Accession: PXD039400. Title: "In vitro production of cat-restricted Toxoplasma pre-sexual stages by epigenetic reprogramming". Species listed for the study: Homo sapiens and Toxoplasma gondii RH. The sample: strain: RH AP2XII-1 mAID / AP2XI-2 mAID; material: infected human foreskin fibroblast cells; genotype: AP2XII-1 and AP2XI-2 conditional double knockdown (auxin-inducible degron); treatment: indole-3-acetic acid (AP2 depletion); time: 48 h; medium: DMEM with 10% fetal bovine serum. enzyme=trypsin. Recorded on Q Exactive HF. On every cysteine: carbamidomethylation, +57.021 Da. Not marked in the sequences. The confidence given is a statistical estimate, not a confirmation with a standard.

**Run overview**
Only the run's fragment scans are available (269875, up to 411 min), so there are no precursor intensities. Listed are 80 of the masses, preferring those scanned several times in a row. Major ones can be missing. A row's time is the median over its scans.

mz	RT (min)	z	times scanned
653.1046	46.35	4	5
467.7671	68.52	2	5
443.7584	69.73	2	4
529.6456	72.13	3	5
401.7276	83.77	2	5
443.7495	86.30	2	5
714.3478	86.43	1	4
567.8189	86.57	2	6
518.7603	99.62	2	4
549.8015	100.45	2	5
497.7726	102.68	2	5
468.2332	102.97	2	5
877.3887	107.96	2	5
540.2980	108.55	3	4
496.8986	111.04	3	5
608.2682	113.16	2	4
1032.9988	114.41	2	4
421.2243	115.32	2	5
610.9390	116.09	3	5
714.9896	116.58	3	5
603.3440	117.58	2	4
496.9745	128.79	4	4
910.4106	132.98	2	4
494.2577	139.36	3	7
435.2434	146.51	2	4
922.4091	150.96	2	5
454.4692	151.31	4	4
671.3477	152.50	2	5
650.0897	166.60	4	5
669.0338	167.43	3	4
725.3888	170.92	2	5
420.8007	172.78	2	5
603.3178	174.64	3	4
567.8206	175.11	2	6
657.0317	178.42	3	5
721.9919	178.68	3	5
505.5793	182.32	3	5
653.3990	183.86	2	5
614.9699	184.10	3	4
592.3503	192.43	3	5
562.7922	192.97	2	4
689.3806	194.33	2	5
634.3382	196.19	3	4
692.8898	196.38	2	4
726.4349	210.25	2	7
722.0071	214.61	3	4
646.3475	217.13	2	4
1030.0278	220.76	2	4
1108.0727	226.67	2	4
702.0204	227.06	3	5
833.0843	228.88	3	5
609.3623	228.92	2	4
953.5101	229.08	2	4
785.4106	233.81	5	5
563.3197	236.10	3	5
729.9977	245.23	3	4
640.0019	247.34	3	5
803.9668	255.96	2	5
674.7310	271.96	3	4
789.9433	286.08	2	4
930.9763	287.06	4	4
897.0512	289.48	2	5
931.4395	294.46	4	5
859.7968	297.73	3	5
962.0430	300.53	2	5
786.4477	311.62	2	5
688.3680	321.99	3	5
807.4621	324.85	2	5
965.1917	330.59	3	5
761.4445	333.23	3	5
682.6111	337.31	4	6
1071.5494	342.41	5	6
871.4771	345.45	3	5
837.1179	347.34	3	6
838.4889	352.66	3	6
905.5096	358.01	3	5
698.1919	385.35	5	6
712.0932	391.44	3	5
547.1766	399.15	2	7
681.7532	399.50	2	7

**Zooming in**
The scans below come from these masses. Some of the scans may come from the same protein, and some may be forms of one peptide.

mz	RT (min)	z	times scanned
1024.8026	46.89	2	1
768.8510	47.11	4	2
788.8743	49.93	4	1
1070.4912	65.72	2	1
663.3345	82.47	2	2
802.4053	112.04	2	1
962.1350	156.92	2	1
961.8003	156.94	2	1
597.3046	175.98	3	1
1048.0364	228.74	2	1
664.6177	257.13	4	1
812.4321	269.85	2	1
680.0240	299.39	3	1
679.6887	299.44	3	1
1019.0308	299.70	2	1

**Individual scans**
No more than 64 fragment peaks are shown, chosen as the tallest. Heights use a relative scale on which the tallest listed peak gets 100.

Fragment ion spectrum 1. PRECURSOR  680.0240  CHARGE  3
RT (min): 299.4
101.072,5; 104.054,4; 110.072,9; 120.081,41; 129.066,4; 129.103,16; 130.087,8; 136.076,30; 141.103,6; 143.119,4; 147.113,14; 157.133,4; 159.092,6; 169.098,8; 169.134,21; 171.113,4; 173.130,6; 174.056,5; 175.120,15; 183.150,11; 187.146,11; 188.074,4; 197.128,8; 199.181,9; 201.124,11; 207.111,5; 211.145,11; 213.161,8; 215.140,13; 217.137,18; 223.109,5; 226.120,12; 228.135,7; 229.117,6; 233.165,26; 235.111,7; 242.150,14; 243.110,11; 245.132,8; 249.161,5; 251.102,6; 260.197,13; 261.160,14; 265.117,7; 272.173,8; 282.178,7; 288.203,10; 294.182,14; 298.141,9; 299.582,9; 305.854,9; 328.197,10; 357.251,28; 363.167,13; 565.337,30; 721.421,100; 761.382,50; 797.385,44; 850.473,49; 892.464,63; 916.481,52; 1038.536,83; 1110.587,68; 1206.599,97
Peptide call: GANLQAYLPAGMEGVSALFK isolated at M+1 [90%]
Peak labels:
| m/z | ion |
|---|---|
| 101.072 | a2 |
| 104.054 | Imm-M |
| 120.081 | Imm-F |
| 129.066 | b2 |
| 129.103 | y1-H2O |
| 130.087 | y1-NH3 |
| 136.076 | Imm-Y |
| 141.103 | PA-CO internal |
| 147.113 | y1 |
| 169.098 | PA internal |
| 183.150 | LP-CO internal |
| 211.145 | LP internal |
| 226.120 | PAG internal |
| 228.135 | NL internal |
| 233.165 | LF-CO internal |
| 242.150 | LQ internal |
| 243.110 | b3 |
| 261.160 | LF internal |
| 294.182 | y2 |
| 363.167 | QAY internal |
| 565.337 | y5 |
| 721.421 | y7 |
| 850.473 | y8 |
| 1038.536 | y10 |

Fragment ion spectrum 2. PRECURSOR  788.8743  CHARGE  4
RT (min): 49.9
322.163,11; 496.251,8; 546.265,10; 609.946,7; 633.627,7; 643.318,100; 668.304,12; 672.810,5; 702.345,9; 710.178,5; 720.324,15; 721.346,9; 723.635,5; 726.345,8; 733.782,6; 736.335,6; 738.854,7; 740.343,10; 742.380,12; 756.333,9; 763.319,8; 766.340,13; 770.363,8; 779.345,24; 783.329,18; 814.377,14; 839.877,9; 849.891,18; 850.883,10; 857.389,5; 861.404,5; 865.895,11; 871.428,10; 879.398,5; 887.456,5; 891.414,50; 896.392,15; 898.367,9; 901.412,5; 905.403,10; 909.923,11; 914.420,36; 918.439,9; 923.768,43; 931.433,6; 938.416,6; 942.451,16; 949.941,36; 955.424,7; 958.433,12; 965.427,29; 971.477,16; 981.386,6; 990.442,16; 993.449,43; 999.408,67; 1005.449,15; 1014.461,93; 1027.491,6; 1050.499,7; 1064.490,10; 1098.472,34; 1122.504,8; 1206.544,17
Peptide call: ASGPAPPPASGSPSHRPGTDGEAEAEVPGEAGGR [90%]
Peak labels:
| m/z | ion |
|---|---|
| 322.163 | y7 2+ |
| 546.265 | y6 |
| 643.318 | y7 |
| 742.380 | y8 |
| 849.891 | y18 2+ |
| 871.428 | y9 |
| 891.414 | y28 3+ |
| 923.768 | y29 3+ |
| 942.451 | y10 |
| 993.449 | b33 3+ |

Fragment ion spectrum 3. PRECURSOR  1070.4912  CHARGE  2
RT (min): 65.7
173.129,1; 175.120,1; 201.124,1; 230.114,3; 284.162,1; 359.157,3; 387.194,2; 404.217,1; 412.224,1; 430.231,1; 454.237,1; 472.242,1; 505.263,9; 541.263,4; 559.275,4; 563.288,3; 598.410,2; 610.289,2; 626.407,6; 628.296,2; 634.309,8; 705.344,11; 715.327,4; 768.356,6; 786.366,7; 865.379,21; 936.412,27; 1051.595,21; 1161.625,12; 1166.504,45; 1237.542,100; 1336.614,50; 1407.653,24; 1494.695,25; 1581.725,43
Peptide call: SLTQESSAVATEACAETQEK [99%]
Peak labels:
| m/z | ion |
|---|---|
| 173.129 | a2 |
| 201.124 | b2 |
| 230.114 | TQ internal |
| 284.162 | b3-H2O |
| 359.157 | TQE internal |
| 387.194 | y3-NH3 |
| 404.217 | y3 |
| 412.224 | b4-H2O |
| 430.231 | b4 |
| 472.242 | LTQE internal |
| 505.263 | y4 |
| 541.263 | b5-H2O |
| 559.275 | b5 |
| 628.296 | b6-H2O |
| 634.309 | y5 |
| 705.344 | y6 |
| 715.327 | b7-H2O |
| 786.366 | b8-H2O |
| 865.379 | y7 |
| 936.412 | y8 |
| 1166.504 | y10 |
| 1237.542 | y11 |
| 1336.614 | y12 |
| 1407.653 | y13 |
| 1494.695 | y14 |
| 1581.725 | y15 |

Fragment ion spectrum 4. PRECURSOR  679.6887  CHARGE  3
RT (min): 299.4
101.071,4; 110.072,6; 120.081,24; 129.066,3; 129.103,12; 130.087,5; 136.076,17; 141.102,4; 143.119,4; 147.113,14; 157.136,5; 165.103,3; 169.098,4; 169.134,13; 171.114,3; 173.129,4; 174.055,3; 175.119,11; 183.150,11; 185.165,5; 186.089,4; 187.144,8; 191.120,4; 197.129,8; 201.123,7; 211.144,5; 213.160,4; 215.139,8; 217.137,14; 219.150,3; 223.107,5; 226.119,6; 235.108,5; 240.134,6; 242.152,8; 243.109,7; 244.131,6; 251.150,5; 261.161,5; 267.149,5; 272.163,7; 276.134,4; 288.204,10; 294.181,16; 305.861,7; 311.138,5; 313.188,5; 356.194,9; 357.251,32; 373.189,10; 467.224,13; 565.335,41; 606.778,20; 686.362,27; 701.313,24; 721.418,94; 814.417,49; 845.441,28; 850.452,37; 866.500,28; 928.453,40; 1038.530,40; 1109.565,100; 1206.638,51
Peptide call: GANLQAYLPAGMEGVSALFK [99%]
Peak labels:
| m/z | ion |
|---|---|
| 101.071 | a2 |
| 120.081 | Imm-F |
| 129.066 | b2 |
| 129.103 | y1-H2O |
| 130.087 | y1-NH3 |
| 136.076 | Imm-Y |
| 141.102 | PA-CO internal |
| 147.113 | y1 |
| 169.098 | PA internal |
| 183.150 | LP-CO internal |
| 186.089 | AN internal |
| 211.144 | LP internal |
| 226.119 | PAG internal |
| 235.108 | AY internal |
| 242.152 | LQ internal |
| 243.109 | b3 |
| 244.131 | GVS internal |
| 261.161 | LF internal |
| 272.163 | SAL internal |
| 294.181 | y2 |
| 313.188 | LQA internal |
| 356.194 | b4 |
| 467.224 | b5-NH3 |
| 565.335 | y5 |
| 721.418 | y7 |
| 814.417 | b8-NH3 |
| 1038.530 | y10 |
| 1109.565 | y11 |

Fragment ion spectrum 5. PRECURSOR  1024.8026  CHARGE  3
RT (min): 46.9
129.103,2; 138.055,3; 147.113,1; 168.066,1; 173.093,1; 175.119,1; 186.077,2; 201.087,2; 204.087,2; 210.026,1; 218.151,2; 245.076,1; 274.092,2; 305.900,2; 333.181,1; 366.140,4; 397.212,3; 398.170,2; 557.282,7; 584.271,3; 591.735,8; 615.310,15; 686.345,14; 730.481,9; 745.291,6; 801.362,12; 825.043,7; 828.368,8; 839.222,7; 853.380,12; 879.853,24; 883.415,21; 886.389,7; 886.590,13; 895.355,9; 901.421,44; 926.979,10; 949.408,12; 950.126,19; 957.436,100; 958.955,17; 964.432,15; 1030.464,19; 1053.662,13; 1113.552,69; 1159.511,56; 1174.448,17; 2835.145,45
Peptide call: EALTGEDKADEPPSSSSEEPSKDAPANDAK [90%]
Peak labels:
| m/z | ion |
|---|---|
| 129.103 | y1-H2O |
| 147.113 | y1 |
| 173.093 | a2 |
| 201.087 | b2 |
| 218.151 | y2 |
| 245.076 | ED internal |
| 333.181 | y3 |
| 397.212 | b4-H2O |
| 398.170 | PAND internal |
| 557.282 | y11 2+ |
| 615.310 | y6 |
| 686.345 | y7 |
| 801.362 | y8 |
| 957.436 | y19 2+ |
| 1030.464 | b10 |
| 1113.552 | y11 |
| 1159.511 | b11 |

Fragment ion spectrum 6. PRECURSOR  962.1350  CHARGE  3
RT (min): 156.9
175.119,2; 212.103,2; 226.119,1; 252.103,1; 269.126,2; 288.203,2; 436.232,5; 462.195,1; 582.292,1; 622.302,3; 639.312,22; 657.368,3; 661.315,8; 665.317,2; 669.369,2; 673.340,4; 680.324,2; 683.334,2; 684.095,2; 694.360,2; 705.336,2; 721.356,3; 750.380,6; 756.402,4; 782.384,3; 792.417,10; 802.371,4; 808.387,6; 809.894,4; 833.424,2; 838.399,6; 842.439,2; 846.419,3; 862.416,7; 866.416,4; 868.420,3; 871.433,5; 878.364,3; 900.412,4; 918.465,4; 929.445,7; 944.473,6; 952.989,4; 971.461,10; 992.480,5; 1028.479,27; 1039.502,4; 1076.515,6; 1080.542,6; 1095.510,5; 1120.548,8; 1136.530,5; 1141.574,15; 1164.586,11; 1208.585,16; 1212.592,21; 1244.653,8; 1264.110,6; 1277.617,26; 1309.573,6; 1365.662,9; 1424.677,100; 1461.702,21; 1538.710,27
Peptide call: NPGAQGAGANSLGLHNPDALGYSVADNFR isolated at M+1 [95%]
Peak labels:
| m/z | ion |
|---|---|
| 175.119 | y1 |
| 212.103 | b2 |
| 226.119 | PGA internal |
| 269.126 | b3 |
| 436.232 | y3 |
| 622.302 | y5 |
| 673.340 | b15 2+ |
| 721.356 | y6 |
| 808.387 | y7 |
| 838.399 | y15 2+ |
| 971.461 | y8 |
| 1028.479 | y9 |
| 1080.542 | y20 2+ |
| 1095.510 | b13 |
| 1141.574 | y10 |
| 1208.585 | b14 |
| 1212.592 | y11 |
| 1264.110 | y25-NH3 2+ |
| 1424.677 | y13 |
| 1538.710 | y14 |

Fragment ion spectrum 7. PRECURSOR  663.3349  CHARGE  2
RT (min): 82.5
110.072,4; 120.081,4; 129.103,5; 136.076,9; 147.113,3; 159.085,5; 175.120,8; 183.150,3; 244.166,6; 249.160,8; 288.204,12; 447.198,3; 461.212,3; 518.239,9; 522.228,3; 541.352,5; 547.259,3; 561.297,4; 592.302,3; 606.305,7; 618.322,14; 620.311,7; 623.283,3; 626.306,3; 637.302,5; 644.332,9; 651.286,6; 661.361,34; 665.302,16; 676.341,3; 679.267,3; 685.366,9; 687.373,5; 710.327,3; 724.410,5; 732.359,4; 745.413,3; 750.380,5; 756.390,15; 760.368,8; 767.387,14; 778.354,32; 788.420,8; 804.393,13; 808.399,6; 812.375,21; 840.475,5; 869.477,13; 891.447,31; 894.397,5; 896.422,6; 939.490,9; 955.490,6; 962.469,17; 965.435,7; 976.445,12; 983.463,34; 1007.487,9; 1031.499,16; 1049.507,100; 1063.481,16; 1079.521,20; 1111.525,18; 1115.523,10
Peptide call: YISALCGSLGER [99%]
Peak labels:
| m/z | ion |
|---|---|
| 136.076 | Imm-Y |
| 175.120 | y1 |
| 249.160 | a2 |
| 561.297 | y5 |
| 618.322 | y6 |
| 778.354 | y7 |
| 962.469 | y9 |
| 1031.499 | y10-H2O |
| 1049.507 | y10 |

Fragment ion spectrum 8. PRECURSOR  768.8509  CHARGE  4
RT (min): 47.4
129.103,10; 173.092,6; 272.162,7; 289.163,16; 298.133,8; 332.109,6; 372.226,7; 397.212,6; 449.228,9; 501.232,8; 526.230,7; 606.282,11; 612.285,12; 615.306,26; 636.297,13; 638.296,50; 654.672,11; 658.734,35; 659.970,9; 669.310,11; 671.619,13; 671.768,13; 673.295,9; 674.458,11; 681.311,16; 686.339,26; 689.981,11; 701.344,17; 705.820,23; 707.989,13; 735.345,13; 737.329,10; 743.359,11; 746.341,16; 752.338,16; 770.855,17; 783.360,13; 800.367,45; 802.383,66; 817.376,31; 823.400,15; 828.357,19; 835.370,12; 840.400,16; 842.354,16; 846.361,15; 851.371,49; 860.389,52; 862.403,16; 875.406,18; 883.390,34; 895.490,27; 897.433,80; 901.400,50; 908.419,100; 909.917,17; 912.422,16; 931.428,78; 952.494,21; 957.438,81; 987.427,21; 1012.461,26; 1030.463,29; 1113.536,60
The same neutral mass as scan 5, in a different charge state and at about the same time. Shared peaks include that scan's b10, y6, y7, y11 and y19 2+.
Peptide call: EALTGEDKADEPPSSSSEEPSKDAPANDAK [90%]
Peak labels:
| m/z | ion |
|---|---|
| 129.103 | y1-H2O |
| 173.092 | a2 |
| 397.212 | b4-H2O |
| 501.232 | y5-NH3 |
| 606.282 | y18 3+ |
| 615.306 | y6 |
| 669.310 | y7-NH3 |
| 686.339 | y7 |
| 783.360 | y8-H2O |
| 842.354 | b17-H2O 2+ |
| 851.371 | b17 2+ |
| 860.389 | y17 2+ |
| 897.433 | b9-H2O |
| 912.422 | y9-NH3 |
| 957.438 | y19 2+ |
| 1012.461 | b10-H2O |
| 1030.463 | b10 |
| 1113.536 | y11 |

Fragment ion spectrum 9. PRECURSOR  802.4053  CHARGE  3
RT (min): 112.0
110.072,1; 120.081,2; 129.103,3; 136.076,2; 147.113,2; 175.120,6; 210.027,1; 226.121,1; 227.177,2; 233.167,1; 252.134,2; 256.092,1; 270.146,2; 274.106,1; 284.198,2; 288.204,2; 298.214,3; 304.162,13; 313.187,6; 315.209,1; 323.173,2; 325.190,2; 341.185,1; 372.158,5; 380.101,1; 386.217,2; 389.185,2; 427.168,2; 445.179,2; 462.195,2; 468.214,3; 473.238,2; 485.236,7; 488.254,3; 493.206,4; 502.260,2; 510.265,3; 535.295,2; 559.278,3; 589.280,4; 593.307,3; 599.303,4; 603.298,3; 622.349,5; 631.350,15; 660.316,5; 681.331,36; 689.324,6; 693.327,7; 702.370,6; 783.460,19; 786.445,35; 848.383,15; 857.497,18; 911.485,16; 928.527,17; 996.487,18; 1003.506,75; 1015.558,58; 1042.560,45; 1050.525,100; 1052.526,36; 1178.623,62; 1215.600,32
Peptide call: no peptide assigned

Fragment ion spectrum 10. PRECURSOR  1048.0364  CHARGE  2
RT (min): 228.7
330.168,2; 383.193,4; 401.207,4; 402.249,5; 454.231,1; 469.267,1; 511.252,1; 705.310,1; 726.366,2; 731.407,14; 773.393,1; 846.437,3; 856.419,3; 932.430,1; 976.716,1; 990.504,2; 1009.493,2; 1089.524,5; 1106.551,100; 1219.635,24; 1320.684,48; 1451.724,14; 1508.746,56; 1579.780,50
Peptide call: unidentified

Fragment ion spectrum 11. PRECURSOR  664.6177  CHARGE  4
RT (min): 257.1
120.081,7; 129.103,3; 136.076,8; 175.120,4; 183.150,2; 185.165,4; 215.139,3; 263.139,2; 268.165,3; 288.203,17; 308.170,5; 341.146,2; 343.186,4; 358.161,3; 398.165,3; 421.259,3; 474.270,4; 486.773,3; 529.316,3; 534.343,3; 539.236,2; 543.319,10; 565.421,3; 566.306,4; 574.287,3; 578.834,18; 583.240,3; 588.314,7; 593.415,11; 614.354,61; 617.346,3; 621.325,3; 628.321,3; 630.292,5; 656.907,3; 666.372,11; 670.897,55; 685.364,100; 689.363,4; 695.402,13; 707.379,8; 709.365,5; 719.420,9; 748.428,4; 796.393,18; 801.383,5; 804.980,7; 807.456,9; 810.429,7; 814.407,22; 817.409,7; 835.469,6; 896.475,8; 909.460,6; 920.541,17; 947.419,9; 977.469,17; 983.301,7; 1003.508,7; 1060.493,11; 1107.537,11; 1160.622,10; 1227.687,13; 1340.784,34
Peptide call: IGHILGPFHLAALPIGAYEPNADLR [99%]
Peak labels:
| m/z | ion |
|---|---|
| 120.081 | Imm-F |
| 136.076 | Imm-Y |
| 175.120 | y1 |
| 268.165 | LGP internal |
| 288.203 | y2 |
| 308.170 | b3 |
| 341.146 | EPN internal |
| 343.186 | y6 2+ |
| 398.165 | PNAD internal |
| 421.259 | b4 |
| 474.270 | y4 |
| 486.773 | b9 2+ |
| 534.343 | b5 |
| 543.319 | b10 2+ |
| 566.306 | PFHLA internal |
| 578.834 | b11 2+ |
| 588.314 | y5 |
| 614.354 | b12 2+ |
| 670.897 | b13 2+ |
| 685.364 | y6 |
| 719.420 | b14 2+ |
| 796.393 | y7-H2O |
| 814.407 | y7 |
| 835.469 | b8 |
| 977.469 | y8 |
| 1227.687 | b12 |
| 1340.784 | b13 |

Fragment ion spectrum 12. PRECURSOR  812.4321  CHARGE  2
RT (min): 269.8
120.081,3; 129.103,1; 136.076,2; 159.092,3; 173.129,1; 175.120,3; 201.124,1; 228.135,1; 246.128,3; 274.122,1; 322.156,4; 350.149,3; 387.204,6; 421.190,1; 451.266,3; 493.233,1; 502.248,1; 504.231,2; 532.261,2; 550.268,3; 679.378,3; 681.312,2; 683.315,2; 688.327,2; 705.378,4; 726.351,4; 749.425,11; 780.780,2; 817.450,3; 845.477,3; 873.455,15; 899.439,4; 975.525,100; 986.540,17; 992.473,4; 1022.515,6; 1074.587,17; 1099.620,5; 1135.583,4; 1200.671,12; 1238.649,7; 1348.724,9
Peptide call: SIWYVPEGVTGFLR [90%]
Peak labels:
| m/z | ion |
|---|---|
| 120.081 | Imm-F |
| 136.076 | Imm-Y |
| 159.092 | Imm-W |
| 173.129 | a2 |
| 175.120 | y1 |
| 201.124 | b2 |
| 322.156 | WY-CO internal |
| 350.149 | WY internal |
| 387.204 | b3 |
| 532.261 | b4-H2O |
| 550.268 | b4 |
| 749.425 | y7 |
| 975.525 | y9 |
| 1074.587 | y10 |

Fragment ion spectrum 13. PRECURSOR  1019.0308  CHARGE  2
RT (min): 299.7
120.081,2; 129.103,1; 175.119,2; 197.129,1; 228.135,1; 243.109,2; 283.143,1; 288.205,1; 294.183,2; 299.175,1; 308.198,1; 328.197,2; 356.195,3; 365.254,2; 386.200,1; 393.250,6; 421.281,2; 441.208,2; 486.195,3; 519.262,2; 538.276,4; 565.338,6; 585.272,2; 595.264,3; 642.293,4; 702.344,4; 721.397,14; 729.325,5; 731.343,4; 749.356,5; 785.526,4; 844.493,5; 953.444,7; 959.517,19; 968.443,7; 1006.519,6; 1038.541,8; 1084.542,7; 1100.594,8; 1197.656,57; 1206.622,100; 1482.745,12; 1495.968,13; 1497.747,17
The same neutral mass as scan 4, at another charge and at about the same time. The peaks in common include scan 4's b3, b4, y2, y5 and y10.
Peptide call: GANLQAYLPAGMEGVSALFK [90%]
Peak labels:
| m/z | ion |
|---|---|
| 120.081 | Imm-F |
| 129.103 | y1-H2O |
| 243.109 | b3 |
| 294.183 | y2 |
| 299.175 | ANL internal |
| 328.197 | a4 |
| 356.195 | b4 |
| 565.338 | y5 |
| 1038.541 | y10 |
| 1206.622 | y12 |

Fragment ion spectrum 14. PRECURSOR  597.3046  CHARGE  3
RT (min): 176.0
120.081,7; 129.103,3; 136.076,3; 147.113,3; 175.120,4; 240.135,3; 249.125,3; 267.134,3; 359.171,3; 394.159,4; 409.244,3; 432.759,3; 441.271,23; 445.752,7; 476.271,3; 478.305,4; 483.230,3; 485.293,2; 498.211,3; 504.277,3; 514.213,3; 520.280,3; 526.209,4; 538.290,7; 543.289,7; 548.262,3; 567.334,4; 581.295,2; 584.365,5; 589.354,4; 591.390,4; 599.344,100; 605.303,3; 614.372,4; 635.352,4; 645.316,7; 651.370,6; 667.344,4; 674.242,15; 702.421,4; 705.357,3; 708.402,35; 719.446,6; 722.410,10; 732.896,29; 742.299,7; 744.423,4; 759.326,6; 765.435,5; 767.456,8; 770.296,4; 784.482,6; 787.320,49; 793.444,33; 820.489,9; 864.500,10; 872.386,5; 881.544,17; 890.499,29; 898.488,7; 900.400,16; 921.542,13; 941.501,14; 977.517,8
Peptide call: ICDHFNIPAAIEYVK [99%]
Peak labels:
| m/z | ion |
|---|---|
| 120.081 | Imm-F |
| 129.103 | y1-H2O |
| 136.076 | Imm-Y |
| 147.113 | y1 |
| 240.135 | PAA internal |
| 394.159 | b6 2+ |
| 409.244 | y3 |
| 445.752 | y8 2+ |
| 498.211 | a4 |
| 520.280 | y4-H2O |
| 526.209 | b4 |
| 538.290 | y4 |
| 651.370 | y5 |
| 722.410 | y6 |
| 759.326 | a6 |
| 770.296 | b6-NH3 |
| 787.320 | b6 |
| 793.444 | y7 |
| 890.499 | y8 |
| 900.400 | b7 |

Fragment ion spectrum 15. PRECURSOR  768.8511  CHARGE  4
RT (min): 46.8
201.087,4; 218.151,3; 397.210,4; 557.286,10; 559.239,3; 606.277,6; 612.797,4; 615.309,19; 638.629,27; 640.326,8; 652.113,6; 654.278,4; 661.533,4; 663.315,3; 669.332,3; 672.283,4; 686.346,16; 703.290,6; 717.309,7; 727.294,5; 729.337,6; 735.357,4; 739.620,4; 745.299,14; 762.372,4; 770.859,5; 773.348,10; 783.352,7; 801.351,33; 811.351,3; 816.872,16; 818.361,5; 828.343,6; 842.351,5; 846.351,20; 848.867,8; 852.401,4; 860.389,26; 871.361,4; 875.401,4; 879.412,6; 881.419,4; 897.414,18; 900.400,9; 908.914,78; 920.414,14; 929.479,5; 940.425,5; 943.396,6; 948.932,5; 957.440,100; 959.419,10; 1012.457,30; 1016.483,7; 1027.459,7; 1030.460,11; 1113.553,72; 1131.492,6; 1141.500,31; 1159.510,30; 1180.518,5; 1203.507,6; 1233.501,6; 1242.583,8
Same precursor as scan 8. Shared peaks include that scan's b10, y6, y7, y11, y17 2+, y18 3+ and y19 2+.
Peptide call: EALTGEDKADEPPSSSSEEPSKDAPANDAK [99%]
Peak labels:
| m/z | ion |
|---|---|
| 201.087 | b2 |
| 218.151 | y2 |
| 397.210 | b4-H2O |
| 557.286 | y11 2+ |
| 606.277 | y18 3+ |
| 612.797 | y12-H2O 2+ |
| 615.309 | y6 |
| 638.629 | y19 3+ |
| 686.346 | y7 |
| 773.348 | y15 2+ |
| 816.872 | y16 2+ |
| 860.389 | y17 2+ |
| 900.400 | y18-NH3 2+ |
| 908.914 | y18 2+ |
| 920.414 | y27 3+ |
| 929.479 | y9 |
| 948.932 | y19-NH3 2+ |
| 957.440 | y19 2+ |
| 1012.457 | b10-H2O |
| 1030.460 | b10 |
| 1113.553 | y11 |
| 1141.500 | b11-H2O |
| 1159.510 | b11 |
| 1242.583 | y12 |

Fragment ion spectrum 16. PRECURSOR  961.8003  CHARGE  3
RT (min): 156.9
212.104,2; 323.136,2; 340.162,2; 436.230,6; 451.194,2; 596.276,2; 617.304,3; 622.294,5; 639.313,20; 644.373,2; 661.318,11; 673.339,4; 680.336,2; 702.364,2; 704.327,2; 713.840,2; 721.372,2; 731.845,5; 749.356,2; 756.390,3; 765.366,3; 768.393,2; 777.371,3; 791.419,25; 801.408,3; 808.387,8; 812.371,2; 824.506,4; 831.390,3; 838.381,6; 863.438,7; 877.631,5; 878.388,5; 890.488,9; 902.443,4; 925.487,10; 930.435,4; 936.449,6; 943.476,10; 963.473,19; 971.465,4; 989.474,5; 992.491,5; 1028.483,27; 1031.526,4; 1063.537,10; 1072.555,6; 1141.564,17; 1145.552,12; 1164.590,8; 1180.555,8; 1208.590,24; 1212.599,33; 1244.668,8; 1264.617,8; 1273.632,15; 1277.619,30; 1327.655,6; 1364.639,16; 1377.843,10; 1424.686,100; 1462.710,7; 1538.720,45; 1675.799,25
Peptide call: NPGAQGAGANSLGLHNPDALGYSVADNFR [99%]
Peak labels:
| m/z | ion |
|---|---|
| 212.104 | b2 |
| 323.136 | b4-NH3 |
| 340.162 | b4 |
| 436.230 | y3 |
| 451.194 | b5-NH3 |
| 596.276 | b7 |
| 622.294 | y5 |
| 673.339 | b15 2+ |
| 704.327 | y6-NH3 |
| 721.372 | y6 |
| 808.387 | y7 |
| 838.381 | b10 |
| 971.465 | y8 |
| 1028.483 | y9 |
| 1141.564 | y10 |
| 1208.590 | b14 |
| 1212.599 | y11 |
| 1327.655 | b15-H2O |
| 1424.686 | y13 |
| 1538.720 | y14 |
| 1675.799 | y15 |

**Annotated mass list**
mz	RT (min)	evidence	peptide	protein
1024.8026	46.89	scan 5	EALTGEDKADEPPSSSSEEPSKDAPANDAK	Uncharacterized protein (B9Q6X0)
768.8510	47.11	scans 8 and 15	EALTGEDKADEPPSSSSEEPSKDAPANDAK	Uncharacterized protein (B9Q6X0)
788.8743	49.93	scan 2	ASGPAPPPASGSPSHRPGTDGEAEAEVPGEAGGR	Uncharacterized protein (A0A7J6K2G6)
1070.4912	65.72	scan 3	SLTQESSAVATEACAETQEK	Uncharacterized protein (B9Q6X0)
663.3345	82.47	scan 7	YISALCGSLGER	N-acyl-phosphatidylethanolamine-hydrolyzing phospholipase D family protein (V4Z323)
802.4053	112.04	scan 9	no label	-
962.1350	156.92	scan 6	NPGAQGAGANSLGLHNPDALGYSVADNFR isolated at M+1	Uncharacterized protein (A0A7J6K2G6)
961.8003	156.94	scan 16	NPGAQGAGANSLGLHNPDALGYSVADNFR	Uncharacterized protein (A0A7J6K2G6)
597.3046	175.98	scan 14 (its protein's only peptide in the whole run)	ICDHFNIPAAIEYVK	SRP19 protein (B9QG82) (rests on one peptide)
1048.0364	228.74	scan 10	no label	-
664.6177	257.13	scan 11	IGHILGPFHLAALPIGAYEPNADLR	N-acyl-phosphatidylethanolamine-hydrolyzing phospholipase D family protein (V4Z323)
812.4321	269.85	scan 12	SIWYVPEGVTGFLR	N-acyl-phosphatidylethanolamine-hydrolyzing phospholipase D family protein (V4Z323)
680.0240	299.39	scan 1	GANLQAYLPAGMEGVSALFK isolated at M+1	Uncharacterized protein (B9Q6X0)
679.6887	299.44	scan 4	GANLQAYLPAGMEGVSALFK	Uncharacterized protein (B9Q6X0)
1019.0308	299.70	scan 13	GANLQAYLPAGMEGVSALFK	Uncharacterized protein (B9Q6X0)

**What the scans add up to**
- Scans 1, 3, 4, 5, 8, 13 and 15: 3 peptides of Uncharacterized protein (BN1205_063510, B9Q6X0, Toxoplasma gondii). These scans cover residues 98-127 and 158-197 of its 280 residues.
- Scans 2, 6 and 16: 2 peptides of Uncharacterized protein (TGRH88_045470, A0A7J6K2G6, Toxoplasma gondii). These scans cover residues 365-393 and 407-440 of its 686 residues.
- Scans 7, 11 and 12: 3 peptides of N-acyl-phosphatidylethanolamine-hydrolyzing phospholipase D family protein (BN1205_011540, V4Z323, Toxoplasma gondii). These scans cover residues 502-513, 560-573 and 675-699 of its 1129 residues.